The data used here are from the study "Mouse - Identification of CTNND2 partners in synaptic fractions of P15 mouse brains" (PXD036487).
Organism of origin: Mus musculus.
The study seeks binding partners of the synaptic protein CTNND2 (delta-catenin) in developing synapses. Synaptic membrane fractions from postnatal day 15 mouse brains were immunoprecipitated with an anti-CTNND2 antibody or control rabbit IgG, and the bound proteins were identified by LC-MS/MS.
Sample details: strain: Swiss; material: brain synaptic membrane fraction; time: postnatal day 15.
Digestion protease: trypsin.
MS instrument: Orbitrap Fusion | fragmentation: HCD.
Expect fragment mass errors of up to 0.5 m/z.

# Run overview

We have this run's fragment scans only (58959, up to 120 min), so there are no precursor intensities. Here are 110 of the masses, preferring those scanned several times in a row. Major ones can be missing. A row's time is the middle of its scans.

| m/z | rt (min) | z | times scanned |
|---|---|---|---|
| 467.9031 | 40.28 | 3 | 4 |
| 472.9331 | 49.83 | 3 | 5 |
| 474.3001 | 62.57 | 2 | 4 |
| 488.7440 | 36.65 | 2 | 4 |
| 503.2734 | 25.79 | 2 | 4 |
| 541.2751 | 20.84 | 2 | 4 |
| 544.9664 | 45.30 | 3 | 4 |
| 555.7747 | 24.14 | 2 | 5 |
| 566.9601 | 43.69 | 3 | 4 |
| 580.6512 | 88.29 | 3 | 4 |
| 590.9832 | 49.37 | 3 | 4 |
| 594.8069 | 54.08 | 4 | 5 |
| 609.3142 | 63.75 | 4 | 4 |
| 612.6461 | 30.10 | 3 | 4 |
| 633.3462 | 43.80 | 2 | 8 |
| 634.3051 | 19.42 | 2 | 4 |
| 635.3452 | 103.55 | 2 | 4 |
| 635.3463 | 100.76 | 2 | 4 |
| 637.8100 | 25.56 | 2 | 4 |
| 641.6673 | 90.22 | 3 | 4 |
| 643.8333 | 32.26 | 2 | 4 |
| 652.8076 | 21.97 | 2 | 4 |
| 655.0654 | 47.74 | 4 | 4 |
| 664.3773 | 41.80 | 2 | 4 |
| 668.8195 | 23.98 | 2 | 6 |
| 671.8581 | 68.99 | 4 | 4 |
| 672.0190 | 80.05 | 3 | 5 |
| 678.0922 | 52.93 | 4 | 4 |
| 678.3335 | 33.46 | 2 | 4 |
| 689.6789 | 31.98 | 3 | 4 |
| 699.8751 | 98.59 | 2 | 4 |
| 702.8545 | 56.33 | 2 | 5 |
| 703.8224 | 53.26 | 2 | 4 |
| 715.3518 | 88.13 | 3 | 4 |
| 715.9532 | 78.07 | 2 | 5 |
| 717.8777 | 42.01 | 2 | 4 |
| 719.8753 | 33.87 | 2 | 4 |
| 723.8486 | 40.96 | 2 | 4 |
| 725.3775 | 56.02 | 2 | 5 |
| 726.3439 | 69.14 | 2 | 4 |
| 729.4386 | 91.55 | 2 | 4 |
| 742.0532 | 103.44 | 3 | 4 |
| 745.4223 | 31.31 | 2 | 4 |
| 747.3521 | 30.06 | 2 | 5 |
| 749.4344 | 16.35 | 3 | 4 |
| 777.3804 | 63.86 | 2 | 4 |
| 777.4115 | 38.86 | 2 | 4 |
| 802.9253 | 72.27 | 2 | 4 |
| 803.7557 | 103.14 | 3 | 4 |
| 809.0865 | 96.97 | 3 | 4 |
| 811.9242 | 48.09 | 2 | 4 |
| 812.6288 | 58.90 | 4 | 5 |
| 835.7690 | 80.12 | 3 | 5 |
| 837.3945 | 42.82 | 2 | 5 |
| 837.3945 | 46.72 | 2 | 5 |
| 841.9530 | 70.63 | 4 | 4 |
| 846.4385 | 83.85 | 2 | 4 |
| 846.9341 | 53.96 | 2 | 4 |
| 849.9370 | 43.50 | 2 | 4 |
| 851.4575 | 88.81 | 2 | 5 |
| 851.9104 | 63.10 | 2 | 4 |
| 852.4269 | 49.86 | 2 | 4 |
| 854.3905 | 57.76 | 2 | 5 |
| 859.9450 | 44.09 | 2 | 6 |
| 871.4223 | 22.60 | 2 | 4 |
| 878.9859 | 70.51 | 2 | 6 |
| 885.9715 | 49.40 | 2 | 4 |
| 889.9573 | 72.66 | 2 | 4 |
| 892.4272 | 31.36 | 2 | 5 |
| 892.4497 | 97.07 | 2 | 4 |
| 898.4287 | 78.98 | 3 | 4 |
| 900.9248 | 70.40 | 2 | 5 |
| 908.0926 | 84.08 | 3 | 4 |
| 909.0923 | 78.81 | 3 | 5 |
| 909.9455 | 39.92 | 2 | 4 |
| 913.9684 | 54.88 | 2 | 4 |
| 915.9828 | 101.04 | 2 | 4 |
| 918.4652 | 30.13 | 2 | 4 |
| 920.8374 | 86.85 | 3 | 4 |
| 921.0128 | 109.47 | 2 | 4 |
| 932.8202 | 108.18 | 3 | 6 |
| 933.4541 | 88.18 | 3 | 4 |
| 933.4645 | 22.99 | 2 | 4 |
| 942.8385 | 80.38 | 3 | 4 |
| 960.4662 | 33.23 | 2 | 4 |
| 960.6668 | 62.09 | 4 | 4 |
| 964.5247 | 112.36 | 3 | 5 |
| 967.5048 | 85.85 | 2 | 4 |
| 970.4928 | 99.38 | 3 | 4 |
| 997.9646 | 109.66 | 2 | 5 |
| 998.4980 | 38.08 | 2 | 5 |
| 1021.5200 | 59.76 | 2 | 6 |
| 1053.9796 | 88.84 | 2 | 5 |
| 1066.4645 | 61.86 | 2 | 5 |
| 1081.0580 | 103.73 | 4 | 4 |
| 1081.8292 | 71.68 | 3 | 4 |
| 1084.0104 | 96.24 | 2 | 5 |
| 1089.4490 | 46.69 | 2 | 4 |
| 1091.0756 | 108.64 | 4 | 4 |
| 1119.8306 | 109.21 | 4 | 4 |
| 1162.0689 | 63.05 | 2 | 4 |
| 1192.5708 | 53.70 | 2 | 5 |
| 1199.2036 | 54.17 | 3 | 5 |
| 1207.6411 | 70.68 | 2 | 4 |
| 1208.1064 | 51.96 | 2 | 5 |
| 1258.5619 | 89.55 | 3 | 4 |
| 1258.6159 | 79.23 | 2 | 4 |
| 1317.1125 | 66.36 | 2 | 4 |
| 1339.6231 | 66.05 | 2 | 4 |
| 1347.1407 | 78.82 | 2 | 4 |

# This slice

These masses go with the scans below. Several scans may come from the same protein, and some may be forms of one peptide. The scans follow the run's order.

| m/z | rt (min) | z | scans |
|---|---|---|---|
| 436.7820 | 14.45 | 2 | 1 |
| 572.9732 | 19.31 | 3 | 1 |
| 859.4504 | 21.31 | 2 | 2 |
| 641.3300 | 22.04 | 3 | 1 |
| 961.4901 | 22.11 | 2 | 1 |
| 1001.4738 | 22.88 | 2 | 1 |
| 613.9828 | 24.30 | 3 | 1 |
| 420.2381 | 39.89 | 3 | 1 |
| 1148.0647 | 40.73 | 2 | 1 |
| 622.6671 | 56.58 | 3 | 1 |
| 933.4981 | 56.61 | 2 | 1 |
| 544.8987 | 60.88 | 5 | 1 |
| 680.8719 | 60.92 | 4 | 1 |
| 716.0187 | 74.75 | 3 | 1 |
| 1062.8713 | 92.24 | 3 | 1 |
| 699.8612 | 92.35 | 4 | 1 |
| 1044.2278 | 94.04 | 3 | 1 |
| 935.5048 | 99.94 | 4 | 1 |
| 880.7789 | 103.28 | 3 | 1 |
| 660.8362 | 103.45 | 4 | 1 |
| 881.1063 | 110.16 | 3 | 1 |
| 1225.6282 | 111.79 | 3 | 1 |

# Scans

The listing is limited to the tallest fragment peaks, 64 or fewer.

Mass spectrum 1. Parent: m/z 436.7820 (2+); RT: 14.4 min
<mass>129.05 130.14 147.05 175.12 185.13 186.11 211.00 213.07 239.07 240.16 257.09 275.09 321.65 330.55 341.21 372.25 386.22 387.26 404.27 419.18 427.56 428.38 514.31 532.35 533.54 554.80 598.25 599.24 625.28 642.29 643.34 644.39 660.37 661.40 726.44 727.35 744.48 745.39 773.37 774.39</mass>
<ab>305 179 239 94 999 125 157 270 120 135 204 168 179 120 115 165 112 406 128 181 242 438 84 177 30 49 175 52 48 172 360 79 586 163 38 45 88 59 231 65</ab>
Candidate: VIQKEKK, confident, 99%
Protein: Sodium/potassium-transporting ATPase subunit beta-2 (Atp1b2, P14231)
Fragment annotation: 147.05 is y1, 275.09 is y2, 404.27 is y3, 532.35 is y4, 660.37 is y5, 330.55 is y5++, 773.37 is y6, 387.26 is y6++, 213.07 is b2, 341.21 is b3, 598.25 is b5, 726.44 is b6, 129.05 is y1-H2O, 257.09 is y2-H2O, 386.22 is y3-H2O, 514.31 is y4-H2O, 642.29 is y5-H2O, 643.34 is y5-NH3, 185.13 is a2, 427.56 is precursor-H2O++, 533.54 is y4 isotope, 599.24 is b5 isotope, 644.39 is y5-NH3 isotope, 661.40 is y5 isotope, 774.39 is y6 isotope

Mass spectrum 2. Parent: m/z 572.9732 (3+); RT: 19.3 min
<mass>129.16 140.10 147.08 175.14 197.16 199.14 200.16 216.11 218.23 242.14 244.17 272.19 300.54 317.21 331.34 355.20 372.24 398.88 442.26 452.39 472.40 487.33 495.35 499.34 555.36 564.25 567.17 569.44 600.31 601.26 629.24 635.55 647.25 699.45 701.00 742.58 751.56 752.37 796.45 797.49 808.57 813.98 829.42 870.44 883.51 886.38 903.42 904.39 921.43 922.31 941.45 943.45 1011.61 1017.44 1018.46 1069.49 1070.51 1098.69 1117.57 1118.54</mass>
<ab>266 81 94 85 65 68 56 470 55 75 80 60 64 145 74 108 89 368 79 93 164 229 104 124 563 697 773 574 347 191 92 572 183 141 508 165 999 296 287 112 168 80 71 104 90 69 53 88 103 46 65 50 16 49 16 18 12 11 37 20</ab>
Candidate: TNTMNGSKSPVISRPK, confident, 99%
Protein: Protein enabled homolog (Enah, Q03173)
Fragment annotation: 147.08 is y1, 244.17 is y2, 487.33 is y4, 600.31 is y5, 699.45 is y6, 796.45 is y7, 398.88 is y7++, 883.51 is y8, 442.26 is y8++, 1011.61 is y9, 1098.69 is y10, 635.55 is y12++, 701.00 is y13++, 751.56 is y14++, 808.57 is y15++, 216.11 is b2, 317.21 is b3, 921.43 is b9, 1018.46 is b10, 1117.57 is b11, 129.16 is y1-H2O, 569.44 is y11-H2O++, 742.58 is y14-H2O++, 199.14 is b2-NH3, 903.42 is b9-H2O, 904.39 is b9-NH3, 452.39 is b9-H2O++, 567.17 is precursor-H2O+++, 797.49 is y7 isotope, 922.31 is b9 isotope, 1118.54 is b11 isotope

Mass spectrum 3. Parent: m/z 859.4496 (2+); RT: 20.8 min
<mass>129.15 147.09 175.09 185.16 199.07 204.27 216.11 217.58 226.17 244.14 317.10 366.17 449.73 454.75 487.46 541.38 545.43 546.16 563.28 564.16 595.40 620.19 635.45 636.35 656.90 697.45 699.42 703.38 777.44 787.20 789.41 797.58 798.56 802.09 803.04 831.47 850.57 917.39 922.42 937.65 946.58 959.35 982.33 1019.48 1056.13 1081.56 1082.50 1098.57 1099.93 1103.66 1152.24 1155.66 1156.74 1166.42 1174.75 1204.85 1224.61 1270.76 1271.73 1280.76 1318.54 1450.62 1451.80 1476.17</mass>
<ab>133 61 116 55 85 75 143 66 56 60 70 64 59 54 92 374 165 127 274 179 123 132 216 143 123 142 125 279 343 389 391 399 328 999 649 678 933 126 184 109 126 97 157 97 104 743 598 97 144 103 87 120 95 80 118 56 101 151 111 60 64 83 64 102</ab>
Relative to scan 2, this peptide measures about 0.99 Da heavier. The peaks in common include scan 2's b2, b3, y1, y2, y4, y6 and y10.
Candidate: TNTMN(+0.98)GSKSPVISRPK, fairly confident, 95%
Protein: Protein enabled homolog (Enah, Q03173)
Fragment annotation: 147.09 is y1, 244.14 is y2, 487.46 is y4, 699.42 is y6, 1098.57 is y10, 1155.66 is y11, 1270.76 is y12, 216.11 is b2, 317.10 is b3, 563.28 is b5, 620.19 is b6, 922.42 is b9, 1019.48 is b10, 1318.54 is b13, 129.15 is y1-H2O, 226.17 is y2-H2O, 199.07 is b2-NH3, 545.43 is b5-H2O, 546.16 is b5-NH3, 850.57 is precursor-H2O++, 1156.74 is y11 isotope, 1271.73 is y12 isotope

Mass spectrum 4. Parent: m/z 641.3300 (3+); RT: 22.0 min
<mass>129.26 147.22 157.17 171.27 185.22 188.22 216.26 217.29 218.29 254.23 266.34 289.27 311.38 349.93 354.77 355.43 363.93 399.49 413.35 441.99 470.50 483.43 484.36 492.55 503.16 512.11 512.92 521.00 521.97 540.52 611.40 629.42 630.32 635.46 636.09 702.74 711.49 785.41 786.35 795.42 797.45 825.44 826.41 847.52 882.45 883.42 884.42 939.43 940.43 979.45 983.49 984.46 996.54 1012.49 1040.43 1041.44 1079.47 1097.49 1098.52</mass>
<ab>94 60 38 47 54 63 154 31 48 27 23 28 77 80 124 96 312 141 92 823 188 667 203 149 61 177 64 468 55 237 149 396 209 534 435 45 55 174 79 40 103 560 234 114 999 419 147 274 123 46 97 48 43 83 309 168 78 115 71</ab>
Candidate: NSRPSSPVNTPSSQPPAAK, confident, 99%
Protein: Protein enabled homolog (Enah, Q03173)
Fragment annotation: 147.22 is y1, 218.29 is y2, 289.27 is y3, 483.43 is y5, 611.40 is y6, 349.93 is y7++, 785.41 is y8, 882.45 is y9, 441.99 is y9++, 983.49 is y10, 492.55 is y10++, 1097.49 is y11, 629.42 is b6, 363.93 is b7++, 825.44 is b8, 413.35 is b8++, 939.43 is b9, 470.50 is b9++, 1040.43 is b10, 521.00 is b10++, 1079.47 is y11-H2O, 540.52 is y11-H2O++, 711.49 is b14-H2O++, 797.45 is a8, 635.46 is precursor-H2O+++, 484.36 is y5 isotope, 630.32 is b6 isotope, 786.35 is y8 isotope, 826.41 is b8 isotope, 883.42 is y9 isotope, 940.43 is b9 isotope, 984.46 is y10 isotope, 1041.44 is b10 isotope, 1098.52 is y11 isotope

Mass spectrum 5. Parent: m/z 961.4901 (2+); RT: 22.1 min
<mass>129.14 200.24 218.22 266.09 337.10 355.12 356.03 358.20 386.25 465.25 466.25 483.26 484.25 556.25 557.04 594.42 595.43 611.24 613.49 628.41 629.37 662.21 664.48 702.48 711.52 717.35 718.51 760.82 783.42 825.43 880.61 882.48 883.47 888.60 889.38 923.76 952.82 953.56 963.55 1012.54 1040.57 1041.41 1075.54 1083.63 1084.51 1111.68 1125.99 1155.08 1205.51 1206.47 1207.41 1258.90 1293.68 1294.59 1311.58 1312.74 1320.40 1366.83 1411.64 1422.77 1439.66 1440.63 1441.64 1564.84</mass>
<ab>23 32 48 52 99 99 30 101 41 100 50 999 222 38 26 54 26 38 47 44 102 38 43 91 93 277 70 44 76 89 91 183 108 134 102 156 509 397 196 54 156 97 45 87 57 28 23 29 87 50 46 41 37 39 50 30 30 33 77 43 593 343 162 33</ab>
The same neutral mass as scan 4, at another charge and at about the same time. Shared peaks include scan 4's b6, b8, b10, y2, y5 and y9.
Candidate: NSRPSSPVNTPSSQPPAAK, confident, 99%
Protein: Protein enabled homolog (Enah, Q03173)
Fragment annotation: 218.22 is y2, 386.25 is y4, 483.26 is y5, 882.48 is y9, 1564.84 is y16, 358.20 is b3, 629.37 is b6, 825.43 is b8, 1040.57 is b10, 1311.58 is b13, 1439.66 is b14, 888.60 is b18++, 129.14 is y1-H2O, 200.24 is y2-H2O, 465.25 is y5-H2O, 594.42 is y6-NH3, 1294.59 is b13-NH3, 1422.77 is b14-NH3, 711.52 is b14-H2O++, 1012.54 is a10, 1411.64 is a14, 952.82 is precursor-H2O++, 484.25 is y5 isotope, 595.43 is y6-NH3 isotope, 883.47 is y9 isotope, 1041.41 is b10 isotope, 1312.74 is b13 isotope, 1440.63 is b14 isotope

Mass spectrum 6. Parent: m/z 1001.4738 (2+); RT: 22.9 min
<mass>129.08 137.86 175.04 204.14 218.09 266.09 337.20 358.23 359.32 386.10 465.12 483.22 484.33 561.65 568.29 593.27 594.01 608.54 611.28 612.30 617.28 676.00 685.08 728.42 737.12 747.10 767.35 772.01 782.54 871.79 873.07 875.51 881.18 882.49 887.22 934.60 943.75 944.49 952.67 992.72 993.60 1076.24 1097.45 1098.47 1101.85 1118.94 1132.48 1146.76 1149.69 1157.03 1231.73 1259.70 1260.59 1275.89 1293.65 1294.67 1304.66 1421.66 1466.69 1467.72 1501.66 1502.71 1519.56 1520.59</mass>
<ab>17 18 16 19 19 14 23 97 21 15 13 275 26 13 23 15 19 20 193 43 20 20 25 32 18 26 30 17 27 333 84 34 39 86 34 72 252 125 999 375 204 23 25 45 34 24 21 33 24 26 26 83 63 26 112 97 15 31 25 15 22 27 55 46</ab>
Candidate: NSRPSS(+79.97)PVNTPSSQPPAAK, tentative, 45%; or NSRPSSPVNT(+79.97)PSSQPPAAK, doubtful, 25%; or NSRPS(+79.97)SPVNTPSSQPPAAK, doubtful, 20%
The doubt is over which residue is modified.
Protein: Protein enabled homolog (Enah, Q03173)
Fragment annotation, taking the likeliest candidate: 218.09 is y2, 386.10 is y4, 483.22 is y5, 882.49 is y9, 1097.45 is y11, 1293.65 is y13, 944.49 is y18++, 358.23 is b3, 1519.56 is b14, 129.08 is y1-H2O, 593.27 is y6-H2O, 767.35 is y8-H2O, 887.22 is b8-H2O, 1421.66 is b14-H3PO4, 1501.66 is b14-H2O, 1502.71 is b14-NH3, 611.28 is y6 or b6-H3PO4, 952.67 is precursor-H3PO4++, 992.72 is precursor-H2O++, 359.32 is b3 isotope, 484.33 is y5 isotope, 1294.67 is y13 isotope, 1520.59 is b14 isotope

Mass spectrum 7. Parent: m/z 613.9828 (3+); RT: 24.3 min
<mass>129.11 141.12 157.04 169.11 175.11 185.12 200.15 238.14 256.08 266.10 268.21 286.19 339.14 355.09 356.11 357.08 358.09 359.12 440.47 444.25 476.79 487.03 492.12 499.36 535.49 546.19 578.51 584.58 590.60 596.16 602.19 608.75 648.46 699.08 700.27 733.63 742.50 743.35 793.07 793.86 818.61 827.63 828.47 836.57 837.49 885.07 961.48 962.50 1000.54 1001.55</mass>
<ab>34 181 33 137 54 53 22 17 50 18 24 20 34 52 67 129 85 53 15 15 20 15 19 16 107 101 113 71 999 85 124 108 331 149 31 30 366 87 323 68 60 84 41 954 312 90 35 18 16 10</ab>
Candidate: APSTSTPEPTRKPWER, confident, 99%
Protein: Protein enabled homolog (Enah, Q03173)
Fragment annotation: 175.11 is y1, 535.49 is y8++, 648.46 is y10++, 699.08 is y11++, 742.50 is y12++, 793.07 is y13++, 836.57 is y14++, 885.07 is y15++, 590.60 is y15+++, 169.11 is b2, 256.08 is b3, 357.08 is b4, 157.04 is y1-H2O, 286.19 is y2-H2O, 827.63 is y14-H2O++, 339.14 is b4-H2O, 141.12 is a2

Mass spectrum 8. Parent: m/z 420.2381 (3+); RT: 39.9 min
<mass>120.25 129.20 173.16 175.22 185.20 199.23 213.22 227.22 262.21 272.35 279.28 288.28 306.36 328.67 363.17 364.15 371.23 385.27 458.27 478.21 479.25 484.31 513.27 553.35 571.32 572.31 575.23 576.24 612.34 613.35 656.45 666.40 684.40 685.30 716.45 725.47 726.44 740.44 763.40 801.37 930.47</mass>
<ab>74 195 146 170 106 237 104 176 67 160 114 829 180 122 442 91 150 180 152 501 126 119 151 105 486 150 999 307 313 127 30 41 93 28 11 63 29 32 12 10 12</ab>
Candidate: SLKELLPDTSR, confident, 99%
Protein: Nuclear cap-binding protein subunit 3 (Ncbp3, Q8BZR9)
Fragment annotation: 175.22 is y1, 262.21 is y2, 363.17 is y3, 478.21 is y4, 575.23 is y5, 288.28 is y5++, 801.37 is y7, 930.47 is y8, 458.27 is b4, 571.32 is b5, 684.40 is b6, 279.28 is y5-H2O++, 553.35 is b5-H2O, 666.40 is b6-H2O, 173.16 is a2, 656.45 is a6, 364.15 is y3 isotope, 479.25 is y4 isotope, 572.31 is b5 isotope, 576.24 is y5 isotope, 685.30 is b6 isotope

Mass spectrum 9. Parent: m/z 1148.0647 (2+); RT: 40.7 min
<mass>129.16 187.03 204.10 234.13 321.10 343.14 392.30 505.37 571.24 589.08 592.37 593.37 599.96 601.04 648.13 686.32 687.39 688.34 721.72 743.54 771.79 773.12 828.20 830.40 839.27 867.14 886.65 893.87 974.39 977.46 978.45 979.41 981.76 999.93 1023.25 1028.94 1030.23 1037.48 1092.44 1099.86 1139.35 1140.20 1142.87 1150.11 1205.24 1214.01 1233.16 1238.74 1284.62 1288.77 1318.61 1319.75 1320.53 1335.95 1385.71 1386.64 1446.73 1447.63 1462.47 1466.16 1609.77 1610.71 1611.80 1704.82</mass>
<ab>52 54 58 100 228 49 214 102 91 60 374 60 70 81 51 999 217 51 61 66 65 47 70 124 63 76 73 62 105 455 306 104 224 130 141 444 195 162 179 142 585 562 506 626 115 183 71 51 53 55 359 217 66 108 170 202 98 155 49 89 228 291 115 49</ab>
Candidate: VSRVEDGSFPGGGNTGSVSLASSK, confident, 99%
Protein: Protein enabled homolog (Enah, Q03173)
Fragment annotation: 234.13 is y2, 321.10 is y3, 392.30 is y4, 505.37 is y5, 592.37 is y6, 1318.61 is y15, 1609.77 is y18, 187.03 is b2, 343.14 is b3, 571.24 is b5, 686.32 is b6, 743.54 is b7, 830.40 is b8, 977.46 is b9, 129.16 is y1-H2O, 1447.63 is y16-H2O, 1139.35 is precursor-H2O++, 593.37 is y6 isotope, 687.39 is b6 isotope, 978.45 is b9 isotope, 1319.75 is y15 isotope

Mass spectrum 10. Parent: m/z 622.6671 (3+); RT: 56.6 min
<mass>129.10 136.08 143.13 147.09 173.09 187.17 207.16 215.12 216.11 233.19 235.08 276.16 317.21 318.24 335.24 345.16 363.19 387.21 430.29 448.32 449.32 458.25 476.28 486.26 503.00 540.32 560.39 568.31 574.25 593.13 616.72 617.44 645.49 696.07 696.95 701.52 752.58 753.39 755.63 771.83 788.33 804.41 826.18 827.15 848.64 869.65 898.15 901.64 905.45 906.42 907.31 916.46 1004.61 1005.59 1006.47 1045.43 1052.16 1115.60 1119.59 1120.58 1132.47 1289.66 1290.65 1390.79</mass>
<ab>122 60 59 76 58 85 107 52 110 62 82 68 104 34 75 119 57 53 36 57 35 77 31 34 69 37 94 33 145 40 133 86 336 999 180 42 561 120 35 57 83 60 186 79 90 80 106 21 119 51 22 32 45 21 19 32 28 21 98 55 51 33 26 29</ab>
Candidate: AGSFITGIDVTSKEAIEK, confident, 99%
Protein: Nuclear cap-binding protein subunit 3 (Ncbp3, Q8BZR9)
Fragment annotation: 147.09 is y1, 276.16 is y2, 804.41 is y7, 905.45 is y8, 1004.61 is y9, 503.00 is y9++, 1119.59 is y10, 560.39 is y10++, 1289.66 is y12, 645.49 is y12++, 1390.79 is y13, 696.07 is y13++, 752.58 is y14++, 826.18 is y15++, 869.65 is y16++, 898.15 is y17++, 129.10 is b2, 216.11 is b3, 363.19 is b4, 476.28 is b5, 345.16 is b4-H2O, 458.25 is b5-H2O, 906.42 is y8 isotope, 1005.59 is y9 isotope, 1120.58 is y10 isotope, 1290.65 is y12 isotope

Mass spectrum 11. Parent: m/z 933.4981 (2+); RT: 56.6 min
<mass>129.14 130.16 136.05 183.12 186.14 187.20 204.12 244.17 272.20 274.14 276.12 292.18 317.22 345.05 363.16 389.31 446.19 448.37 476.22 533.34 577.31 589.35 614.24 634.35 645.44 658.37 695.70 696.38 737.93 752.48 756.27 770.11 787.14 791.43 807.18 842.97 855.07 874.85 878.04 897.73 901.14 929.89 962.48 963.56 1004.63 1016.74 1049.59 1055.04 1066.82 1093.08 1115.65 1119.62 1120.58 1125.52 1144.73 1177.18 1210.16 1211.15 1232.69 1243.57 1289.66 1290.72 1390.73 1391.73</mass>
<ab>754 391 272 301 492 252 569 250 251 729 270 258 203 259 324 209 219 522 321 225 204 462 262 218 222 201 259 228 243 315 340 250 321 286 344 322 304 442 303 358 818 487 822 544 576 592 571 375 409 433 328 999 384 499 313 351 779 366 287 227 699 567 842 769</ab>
The same neutral mass as scan 10, at another charge and at about the same time. The peaks in common include that scan's b5, y2, y9, y10, y12, y12++, y13 and y14++.
Candidate: AGSFITGIDVTSKEAIEK, confident, 99%
Protein: Nuclear cap-binding protein subunit 3 (Ncbp3, Q8BZR9)
Fragment annotation: 276.12 is y2, 389.31 is y3, 589.35 is y5, 1004.63 is y9, 1119.62 is y10, 1232.69 is y11, 1289.66 is y12, 645.44 is y12++, 1390.73 is y13, 752.48 is y14++, 129.14 is b2, 363.16 is b4, 476.22 is b5, 577.31 is b6, 634.35 is b7, 345.05 is b4-H2O, 1120.58 is y10 isotope, 1290.72 is y12 isotope, 1391.73 is y13 isotope

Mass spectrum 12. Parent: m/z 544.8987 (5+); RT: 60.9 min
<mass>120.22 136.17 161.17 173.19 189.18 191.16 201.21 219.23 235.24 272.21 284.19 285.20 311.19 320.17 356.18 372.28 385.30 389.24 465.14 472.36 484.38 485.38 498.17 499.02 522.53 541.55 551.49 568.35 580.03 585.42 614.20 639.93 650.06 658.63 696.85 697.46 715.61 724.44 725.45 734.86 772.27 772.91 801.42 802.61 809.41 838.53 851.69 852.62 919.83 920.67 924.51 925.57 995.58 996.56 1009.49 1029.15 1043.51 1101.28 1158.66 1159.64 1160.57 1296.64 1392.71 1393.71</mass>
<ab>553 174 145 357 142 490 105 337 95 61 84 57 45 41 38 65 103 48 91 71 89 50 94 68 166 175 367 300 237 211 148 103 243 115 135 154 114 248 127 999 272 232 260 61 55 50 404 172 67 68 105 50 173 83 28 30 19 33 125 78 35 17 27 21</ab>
Candidate: FATSLGSAFHPVLPHYATVPRPLNK, confident, 99%
Protein: Protein enabled homolog (Enah, Q03173)
Fragment annotation: 724.44 is y6, 924.51 is y8, 995.58 is y9, 1158.66 is y10, 580.03 is y10++, 1392.71 is y12, 696.85 is y12++, 465.14 is y12+++, 851.69 is y15++, 568.35 is y15+++, 919.83 is y16++, 1029.15 is y18++, 715.61 is y19+++, 1101.28 is y20++, 734.86 is y20+++, 772.27 is y21+++, 801.42 is y22+++, 219.23 is b2, 320.17 is b3, 356.18 is y3-H2O, 201.21 is b2-H2O, 389.24 is b4-H2O, 772.91 is b15-H2O++, 191.16 is a2, 541.55 is precursor-H2O^5, 120.22 is F immonium, 136.17 is Y immonium, 725.45 is y6 isotope, 925.57 is y8 isotope, 996.56 is y9 isotope, 1159.64 is y10 isotope, 1393.71 is y12 isotope

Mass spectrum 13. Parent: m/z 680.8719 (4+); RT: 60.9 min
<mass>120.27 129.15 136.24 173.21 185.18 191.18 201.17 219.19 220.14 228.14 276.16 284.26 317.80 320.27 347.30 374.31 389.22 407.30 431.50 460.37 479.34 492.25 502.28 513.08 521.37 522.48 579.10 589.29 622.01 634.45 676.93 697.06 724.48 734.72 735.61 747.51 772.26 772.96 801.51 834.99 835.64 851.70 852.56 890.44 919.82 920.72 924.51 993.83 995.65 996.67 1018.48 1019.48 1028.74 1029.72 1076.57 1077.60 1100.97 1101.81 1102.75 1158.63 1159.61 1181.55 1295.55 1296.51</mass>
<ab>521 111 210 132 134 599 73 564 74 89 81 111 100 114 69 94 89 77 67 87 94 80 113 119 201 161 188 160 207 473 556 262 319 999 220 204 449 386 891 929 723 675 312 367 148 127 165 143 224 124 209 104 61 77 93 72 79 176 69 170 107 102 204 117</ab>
Same neutral mass as scan 12, at another charge and at about the same time. Recurring here: that scan's y9, y10, y12++, y15++, y20++, y20+++, y21+++ and y22+++.
Candidate: FATSLGSAFHPVLPHYATVPRPLNK, confident, 99%
Protein: Protein enabled homolog (Enah, Q03173)
Fragment annotation: 374.31 is y3, 724.48 is y6, 924.51 is y8, 995.65 is y9, 1158.63 is y10, 697.06 is y12++, 851.70 is y15++, 993.83 is y17++, 1100.97 is y20++, 734.72 is y20+++, 772.26 is y21+++, 801.51 is y22+++, 834.99 is y23+++, 219.19 is b2, 320.27 is b3, 407.30 is b4, 129.15 is y1-H2O, 201.17 is b2-H2O, 389.22 is b4-H2O, 502.28 is b5-H2O, 772.96 is b15-H2O++, 191.18 is a2, 120.27 is F immonium, 136.24 is Y immonium, 996.67 is y9 isotope, 1159.61 is y10 isotope

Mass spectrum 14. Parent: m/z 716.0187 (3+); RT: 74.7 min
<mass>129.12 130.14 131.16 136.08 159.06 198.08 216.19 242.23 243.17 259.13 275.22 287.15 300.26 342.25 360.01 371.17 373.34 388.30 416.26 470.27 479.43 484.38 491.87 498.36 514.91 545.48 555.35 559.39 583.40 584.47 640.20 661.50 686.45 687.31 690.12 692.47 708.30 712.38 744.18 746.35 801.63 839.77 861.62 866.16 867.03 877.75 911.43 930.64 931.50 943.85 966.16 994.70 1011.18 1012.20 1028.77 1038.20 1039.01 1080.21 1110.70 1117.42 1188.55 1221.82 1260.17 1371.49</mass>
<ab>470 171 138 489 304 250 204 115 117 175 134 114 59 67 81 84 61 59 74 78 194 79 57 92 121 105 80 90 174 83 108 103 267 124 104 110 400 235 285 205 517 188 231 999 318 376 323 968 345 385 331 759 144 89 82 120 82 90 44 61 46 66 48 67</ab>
Candidate: ASGAEEDDSELQRAWGALIK, confident, 99%
Protein: Nuclear cap-binding protein subunit 3 (Ncbp3, Q8BZR9)
Fragment annotation: 373.34 is y3, 744.18 is y13++, 801.63 is y14++, 866.16 is y15++, 930.64 is y16++, 966.16 is y17++, 994.70 is y18++, 1038.20 is y19++, 692.47 is y19+++, 216.19 is b3, 287.15 is b4, 416.26 is b5, 943.85 is b18++, 129.12 is y1-H2O, 242.23 is y2-H2O, 243.17 is y2-NH3, 484.38 is y5-NH3, 198.08 is b3-H2O, 259.13 is a4

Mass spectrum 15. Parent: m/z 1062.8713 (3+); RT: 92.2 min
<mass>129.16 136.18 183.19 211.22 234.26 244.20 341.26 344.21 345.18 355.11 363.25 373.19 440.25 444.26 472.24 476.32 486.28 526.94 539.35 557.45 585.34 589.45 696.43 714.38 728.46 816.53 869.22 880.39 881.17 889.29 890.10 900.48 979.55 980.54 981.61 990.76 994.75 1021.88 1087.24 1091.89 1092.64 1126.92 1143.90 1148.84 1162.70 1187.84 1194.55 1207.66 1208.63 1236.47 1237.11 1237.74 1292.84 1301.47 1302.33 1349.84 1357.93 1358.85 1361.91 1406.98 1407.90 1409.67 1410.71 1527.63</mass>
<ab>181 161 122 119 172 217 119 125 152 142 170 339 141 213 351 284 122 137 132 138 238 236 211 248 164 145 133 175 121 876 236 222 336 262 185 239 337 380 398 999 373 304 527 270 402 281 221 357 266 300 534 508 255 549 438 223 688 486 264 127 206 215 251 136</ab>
Candidate: AGDEVLEWNGKPLPGATN(+0.98)EEVYNIILESK, tentative, 50%; or AGDEVLEWN(+0.98)GKPLPGATNEEVYNIILESK, doubtful, 20%; or AGDEVLEWNGKPLPGATNEEVYNIILESK as its M+1 isotope, doubtful, 10%
Protein: Regulating synaptic membrane exocytosis protein 1 (Rims1, Q99NE5), if the peptide is right
Fragment annotation, taking the likeliest candidate: 234.26 is y2, 363.25 is y3, 476.32 is y4, 589.45 is y5, 816.53 is y7, 979.55 is y8, 1207.66 is y10, 889.29 is y16++, 994.75 is y18++, 1087.24 is y20++, 1143.90 is y21++, 1237.11 is y22++, 1301.47 is y23++, 1407.90 is y25++, 244.20 is b3, 373.19 is b4, 472.24 is b5, 585.34 is b6, 714.38 is b7, 900.48 is b8, 1409.67 is b13, 990.76 is b19++, 1292.84 is y23-H2O++, 355.11 is b4-H2O, 444.26 is a5, 129.16 is b2 or y1-H2O, 345.18 is y3-H2O or a4, 696.43 is b7-H2O or b13-H2O++, 136.18 is Y immonium, 980.54 is y8 isotope, 1208.63 is y10 isotope

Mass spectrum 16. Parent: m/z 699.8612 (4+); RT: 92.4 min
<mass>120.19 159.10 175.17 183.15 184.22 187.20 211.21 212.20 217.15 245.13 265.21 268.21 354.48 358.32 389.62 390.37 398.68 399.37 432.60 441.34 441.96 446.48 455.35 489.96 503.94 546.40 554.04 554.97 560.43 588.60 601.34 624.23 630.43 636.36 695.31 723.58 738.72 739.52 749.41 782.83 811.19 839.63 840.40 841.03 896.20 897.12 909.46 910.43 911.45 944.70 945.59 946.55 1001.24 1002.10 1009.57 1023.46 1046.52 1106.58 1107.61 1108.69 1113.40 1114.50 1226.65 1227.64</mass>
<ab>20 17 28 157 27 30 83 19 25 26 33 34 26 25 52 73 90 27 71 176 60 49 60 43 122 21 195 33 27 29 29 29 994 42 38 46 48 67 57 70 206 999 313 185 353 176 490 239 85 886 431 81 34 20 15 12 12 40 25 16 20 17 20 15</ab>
Candidate: ADAGRGNGPLPLGGSGLMEEMSALLARR, fairly confident, 90%
Protein: Protein enabled homolog (Enah, Q03173)
Fragment annotation: 175.17 is y1, 1046.52 is y9, 811.19 is y15++, 839.63 is y16++, 896.20 is y17++, 944.70 is y18++, 630.43 is y18+++, 1001.24 is y19++, 187.20 is b2, 398.68 is b9++, 909.46 is b10, 455.35 is b10++, 503.94 is b11++, 554.04 is y16-H2O+++, 910.43 is b10 isotope

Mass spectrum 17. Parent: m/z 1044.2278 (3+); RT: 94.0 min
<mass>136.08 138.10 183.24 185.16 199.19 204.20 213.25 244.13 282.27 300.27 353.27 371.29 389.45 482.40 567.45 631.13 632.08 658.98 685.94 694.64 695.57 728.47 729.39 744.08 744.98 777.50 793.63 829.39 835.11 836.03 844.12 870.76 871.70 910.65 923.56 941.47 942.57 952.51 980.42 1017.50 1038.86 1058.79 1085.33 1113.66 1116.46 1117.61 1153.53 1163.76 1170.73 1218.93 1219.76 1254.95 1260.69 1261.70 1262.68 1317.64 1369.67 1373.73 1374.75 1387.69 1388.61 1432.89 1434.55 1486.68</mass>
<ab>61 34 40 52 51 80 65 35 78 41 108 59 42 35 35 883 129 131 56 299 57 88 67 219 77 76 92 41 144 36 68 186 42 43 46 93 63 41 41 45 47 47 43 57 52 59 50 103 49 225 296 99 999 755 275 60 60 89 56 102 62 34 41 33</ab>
Candidate: VISAPVSDATPDYAVVTALPPTSTPPTPPLR, fairly confident, 90%
Protein: Protein enabled homolog (Enah, Q03173)
Fragment annotation: 482.40 is y4, 777.50 is y7, 1163.76 is y11, 1260.69 is y12, 631.13 is y12++, 1373.73 is y13, 213.25 is b2, 300.27 is b3, 371.29 is b4, 567.45 is b6, 941.47 is b10, 1153.53 is b12, 658.98 is b13++, 1387.69 is b14, 694.64 is b14++, 1486.68 is b15, 744.08 is b15++, 793.63 is b16++, 844.12 is b17++, 282.27 is b3-H2O, 353.27 is b4-H2O, 923.56 is b10-H2O, 1369.67 is b14-H2O, 835.11 is b17-H2O++, 870.76 is b18-H2O++, 185.16 is a2, 136.08 is Y immonium, 942.57 is b10 isotope, 1261.70 is y12 isotope, 1374.75 is y13 isotope, 1388.61 is b14 isotope

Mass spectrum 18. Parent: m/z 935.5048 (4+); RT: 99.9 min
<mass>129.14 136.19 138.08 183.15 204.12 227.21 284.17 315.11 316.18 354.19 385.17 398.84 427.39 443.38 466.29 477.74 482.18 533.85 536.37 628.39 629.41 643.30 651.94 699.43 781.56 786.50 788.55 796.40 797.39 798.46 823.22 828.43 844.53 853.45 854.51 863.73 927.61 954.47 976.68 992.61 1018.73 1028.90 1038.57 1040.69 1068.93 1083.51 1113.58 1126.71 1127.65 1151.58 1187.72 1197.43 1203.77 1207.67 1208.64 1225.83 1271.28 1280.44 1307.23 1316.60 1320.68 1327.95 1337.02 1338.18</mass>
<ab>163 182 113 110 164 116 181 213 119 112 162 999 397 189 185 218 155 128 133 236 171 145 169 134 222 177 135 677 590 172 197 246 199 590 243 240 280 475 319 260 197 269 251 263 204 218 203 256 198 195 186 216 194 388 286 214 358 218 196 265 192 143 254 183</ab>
Candidate: GLLTVDGELVEYGPIQAQVHPGLATLLTGPAGQKPQA, fairly confident, 90%
Protein: Sphingosine kinase 2 (Sphk2, Q9JIA7)
Fragment annotation: 315.11 is y3, 443.38 is y4, 699.43 is y7, 796.40 is y8, 398.84 is y8++, 853.45 is y9, 427.39 is y9++, 954.47 is y10, 477.74 is y10++, 1197.43 is y24++, 1225.83 is y25++, 1307.23 is y26++, 1028.90 is y30+++, 284.17 is b3, 385.17 is b4, 1126.71 is b11, 1280.44 is b25++, 1337.02 is b26++, 466.29 is b5-H2O, 1271.28 is b25-H2O++, 1327.95 is b26-H2O++, 628.39 is y6 or a7, 136.19 is Y immonium, 854.51 is y9 isotope, 1127.65 is b11 isotope

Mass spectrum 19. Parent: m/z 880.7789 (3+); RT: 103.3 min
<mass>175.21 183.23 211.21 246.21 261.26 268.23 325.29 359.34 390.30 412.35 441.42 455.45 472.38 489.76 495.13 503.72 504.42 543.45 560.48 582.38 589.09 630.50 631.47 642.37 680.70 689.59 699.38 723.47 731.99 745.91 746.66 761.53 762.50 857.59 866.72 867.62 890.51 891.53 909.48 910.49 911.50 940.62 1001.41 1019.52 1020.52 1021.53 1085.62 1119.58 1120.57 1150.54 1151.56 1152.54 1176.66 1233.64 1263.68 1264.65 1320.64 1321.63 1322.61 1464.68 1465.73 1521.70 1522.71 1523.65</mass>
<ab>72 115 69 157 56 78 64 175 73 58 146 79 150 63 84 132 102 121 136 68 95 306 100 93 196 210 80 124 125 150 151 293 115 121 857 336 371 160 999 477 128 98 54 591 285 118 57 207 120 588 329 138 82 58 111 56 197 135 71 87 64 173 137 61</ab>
Against scan 16, the neutral mass is about 156.10 Da lighter. The peaks in common include that scan's b10, b11++ and y1. Moved by the same mass, divided by the ion's charge: that scan's y9 to 890.51 (y8 here), y18++ to 866.72 (y17++ here).
Candidate: ADAGRGNGPLPLGGSGLMEEMSALLAR, confident, 99%
Protein: Protein enabled homolog (Enah, Q03173)
Fragment annotation: 175.21 is y1, 246.21 is y2, 359.34 is y3, 472.38 is y4, 543.45 is y5, 630.50 is y6, 890.51 is y8, 1019.52 is y9, 1150.54 is y10, 1263.68 is y11, 1464.68 is y14, 1521.70 is y15, 866.72 is y17++, 1085.62 is y22++, 642.37 is b7, 699.38 is b8, 909.48 is b10, 503.72 is b11++, 1119.58 is b12, 560.48 is b12++, 1176.66 is b13, 589.09 is b13++, 689.59 is b16++, 745.91 is b17++, 940.62 is b20++, 1001.41 is y9-H2O, 761.53 is y7 or y15++, 857.59 is y17-H2O++ or y26+++, 1320.64 is y12 or b15, 631.47 is y6 isotope, 891.53 is y8 isotope, 910.49 is b10 isotope, 1020.52 is y9 isotope, 1120.57 is b12 isotope, 1151.56 is y10 isotope, 1264.65 is y11 isotope, 1465.73 is y14 isotope, 1522.71 is y15 isotope

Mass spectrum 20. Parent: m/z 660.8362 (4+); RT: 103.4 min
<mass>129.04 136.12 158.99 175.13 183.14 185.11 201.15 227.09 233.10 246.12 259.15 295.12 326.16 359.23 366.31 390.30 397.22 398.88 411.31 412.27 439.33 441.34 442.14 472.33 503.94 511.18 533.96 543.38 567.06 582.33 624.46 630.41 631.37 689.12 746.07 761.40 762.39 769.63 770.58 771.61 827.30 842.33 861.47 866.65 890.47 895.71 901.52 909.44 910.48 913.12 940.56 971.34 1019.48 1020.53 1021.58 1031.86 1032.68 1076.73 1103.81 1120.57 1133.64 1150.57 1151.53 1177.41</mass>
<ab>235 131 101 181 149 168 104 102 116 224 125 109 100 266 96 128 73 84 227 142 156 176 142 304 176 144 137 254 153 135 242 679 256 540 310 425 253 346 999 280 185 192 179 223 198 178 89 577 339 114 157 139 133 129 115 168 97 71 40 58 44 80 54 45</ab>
Same neutral mass as scan 19, at another charge and at about the same time. The peaks in common include that scan's y3, y4, y5, y6, y8, y9, y10 and y17++.
Candidate: ADAGRGNGPLPLGGSGLMEEMSALLAR, confident, 99%
Protein: Protein enabled homolog (Enah, Q03173)
Fragment annotation: 175.13 is y1, 246.12 is y2, 359.23 is y3, 472.33 is y4, 543.38 is y5, 630.41 is y6, 761.40 is y7, 890.47 is y8, 1019.48 is y9, 1150.57 is y10, 866.65 is y17++, 398.88 is b9++, 909.44 is b10, 503.94 is b11++, 689.12 is b16++, 746.07 is b17++, 940.56 is b20++, 511.18 is b6-NH3, 158.99 is a2, 631.37 is y6 isotope, 762.39 is y7 isotope, 910.48 is b10 isotope, 1151.53 is y10 isotope

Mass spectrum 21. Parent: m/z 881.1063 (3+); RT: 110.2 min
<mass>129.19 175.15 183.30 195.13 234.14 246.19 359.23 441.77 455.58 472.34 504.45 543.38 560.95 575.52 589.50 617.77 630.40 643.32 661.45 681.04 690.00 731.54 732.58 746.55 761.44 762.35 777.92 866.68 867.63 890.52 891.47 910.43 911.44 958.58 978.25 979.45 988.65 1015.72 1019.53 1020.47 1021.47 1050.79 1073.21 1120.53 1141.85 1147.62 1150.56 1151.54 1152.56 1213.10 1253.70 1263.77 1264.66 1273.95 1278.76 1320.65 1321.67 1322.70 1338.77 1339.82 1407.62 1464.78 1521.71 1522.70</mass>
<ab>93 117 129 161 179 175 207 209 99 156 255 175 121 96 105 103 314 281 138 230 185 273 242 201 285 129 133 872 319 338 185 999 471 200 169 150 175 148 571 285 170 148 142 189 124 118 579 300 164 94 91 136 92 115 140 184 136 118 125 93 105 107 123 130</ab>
Against scan 20, the neutral mass is about 0.98 Da heavier. Shared peaks include scan 20's y4, y5, y6, y7, y8, y9, y10 and y17++.
Candidate: ADAGRGN(+0.98)GPLPLGGSGLMEEMSALLAR, fairly confident, 90%
Protein: Protein enabled homolog (Enah, Q03173)
Fragment annotation: 175.15 is y1, 246.19 is y2, 359.23 is y3, 472.34 is y4, 543.38 is y5, 630.40 is y6, 761.44 is y7, 890.52 is y8, 1019.53 is y9, 1150.56 is y10, 1263.77 is y11, 1320.65 is y12, 1407.62 is y13, 1464.78 is y14, 1521.71 is y15, 866.68 is y17++, 643.32 is b7, 910.43 is b10, 504.45 is b11++, 1120.53 is b12, 560.95 is b12++, 589.50 is b13++, 617.77 is b14++, 661.45 is b15++, 690.00 is b16++, 746.55 is b17++, 681.04 is b16-H2O++, 762.35 is y7 isotope, 891.47 is y8 isotope, 911.44 is b10 isotope, 1020.47 is y9 isotope, 1151.54 is y10 isotope, 1264.66 is y11 isotope, 1522.70 is y15 isotope

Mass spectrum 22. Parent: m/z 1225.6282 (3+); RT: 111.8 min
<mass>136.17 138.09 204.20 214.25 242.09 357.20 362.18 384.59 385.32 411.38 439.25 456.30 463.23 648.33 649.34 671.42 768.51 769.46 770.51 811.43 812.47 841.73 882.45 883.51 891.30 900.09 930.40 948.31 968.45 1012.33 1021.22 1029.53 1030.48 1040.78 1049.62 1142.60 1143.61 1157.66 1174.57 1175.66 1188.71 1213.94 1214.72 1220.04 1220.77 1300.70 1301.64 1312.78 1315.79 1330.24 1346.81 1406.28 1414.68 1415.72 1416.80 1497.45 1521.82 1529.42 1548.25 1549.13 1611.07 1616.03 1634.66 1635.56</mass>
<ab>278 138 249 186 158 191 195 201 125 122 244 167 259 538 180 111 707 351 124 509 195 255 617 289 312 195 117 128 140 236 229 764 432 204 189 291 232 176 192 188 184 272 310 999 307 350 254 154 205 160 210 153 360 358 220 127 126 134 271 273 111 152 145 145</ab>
Candidate: QLDVYNLTARPIIDSVLEGYNGTIFAYGQTGTGK, confident, 99%
Protein: Kinesin-like protein KIF3A (Kif3a, P28741)
Fragment annotation: 204.20 is y2, 362.18 is y4, 463.23 is y5, 648.33 is y7, 811.43 is y8, 882.45 is y9, 1029.53 is y10, 1142.60 is y11, 1300.70 is y13, 1414.68 is y14, 1634.66 is y16, 242.09 is b2, 357.20 is b3, 456.30 is b4, 1174.57 is b10, 900.09 is b16++, 1021.22 is b18++, 1049.62 is b19++, 1406.28 is y27-H2O++, 439.25 is b4-NH3, 1157.66 is b10-NH3, 1040.78 is b19-H2O++, 214.25 is a2, 1220.04 is precursor-H2O+++, 136.17 is Y immonium, 649.34 is y7 isotope, 812.47 is y8 isotope, 883.51 is y9 isotope, 1030.48 is y10 isotope, 1143.61 is y11 isotope, 1301.64 is y13 isotope, 1415.72 is y14 isotope, 1635.56 is y16 isotope

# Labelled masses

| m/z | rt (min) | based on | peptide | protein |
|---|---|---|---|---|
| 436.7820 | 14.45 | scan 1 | VIQKEKK | Atp1b2 |
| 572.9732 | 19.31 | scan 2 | TNTMNGSKSPVISRPK | Enah |
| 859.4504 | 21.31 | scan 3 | TNTMN(+0.98)GSKSPVISRPK | Enah |
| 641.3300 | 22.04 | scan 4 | NSRPSSPVNTPSSQPPAAK | Enah |
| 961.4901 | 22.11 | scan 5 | NSRPSSPVNTPSSQPPAAK | Enah |
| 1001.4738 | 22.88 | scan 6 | NSRPSS(+79.97)PVNTPSSQPPAAK (site uncertain) | Enah |
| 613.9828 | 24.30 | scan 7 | APSTSTPEPTRKPWER | Enah |
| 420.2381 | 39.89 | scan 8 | SLKELLPDTSR | Ncbp3 |
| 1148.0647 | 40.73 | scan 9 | VSRVEDGSFPGGGNTGSVSLASSK | Enah |
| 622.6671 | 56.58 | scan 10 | AGSFITGIDVTSKEAIEK | Ncbp3 |
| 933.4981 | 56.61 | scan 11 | AGSFITGIDVTSKEAIEK | Ncbp3 |
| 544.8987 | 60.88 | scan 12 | FATSLGSAFHPVLPHYATVPRPLNK | Enah |
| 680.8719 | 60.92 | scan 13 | FATSLGSAFHPVLPHYATVPRPLNK | Enah |
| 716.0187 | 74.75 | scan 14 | ASGAEEDDSELQRAWGALIK | Ncbp3 |
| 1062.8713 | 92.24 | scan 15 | AGDEVLEWNGKPLPGATN(+0.98)EEVYNIILESK (only a guess) | Rims1, if the peptide is right |
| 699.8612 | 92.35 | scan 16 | ADAGRGNGPLPLGGSGLMEEMSALLARR | Enah |
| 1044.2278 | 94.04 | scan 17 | VISAPVSDATPDYAVVTALPPTSTPPTPPLR | Enah |
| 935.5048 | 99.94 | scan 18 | GLLTVDGELVEYGPIQAQVHPGLATLLTGPAGQKPQA | Sphk2 |
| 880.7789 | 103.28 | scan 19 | ADAGRGNGPLPLGGSGLMEEMSALLAR | Enah |
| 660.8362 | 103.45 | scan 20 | ADAGRGNGPLPLGGSGLMEEMSALLAR | Enah |
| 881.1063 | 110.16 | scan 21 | ADAGRGN(+0.98)GPLPLGGSGLMEEMSALLAR | Enah |
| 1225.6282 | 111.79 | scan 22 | QLDVYNLTARPIIDSVLEGYNGTIFAYGQTGTGK | Kif3a |

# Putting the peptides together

- Scans 2, 3, 4, 5, 6, 7, 9, 12, 13, 16, 17, 19, 20 and 21: 8 peptides of Protein enabled homolog (Enah, Q03173). These scans cover residues 289-319, 325-368, 636-687 and 716-747 of its 802 residues.
- Scans 8, 10, 11 and 14: 3 peptides of Nuclear cap-binding protein subunit 3 (Ncbp3, Q8BZR9). These scans cover residues 55-65, 71-88 and 562-581 of its 615 residues.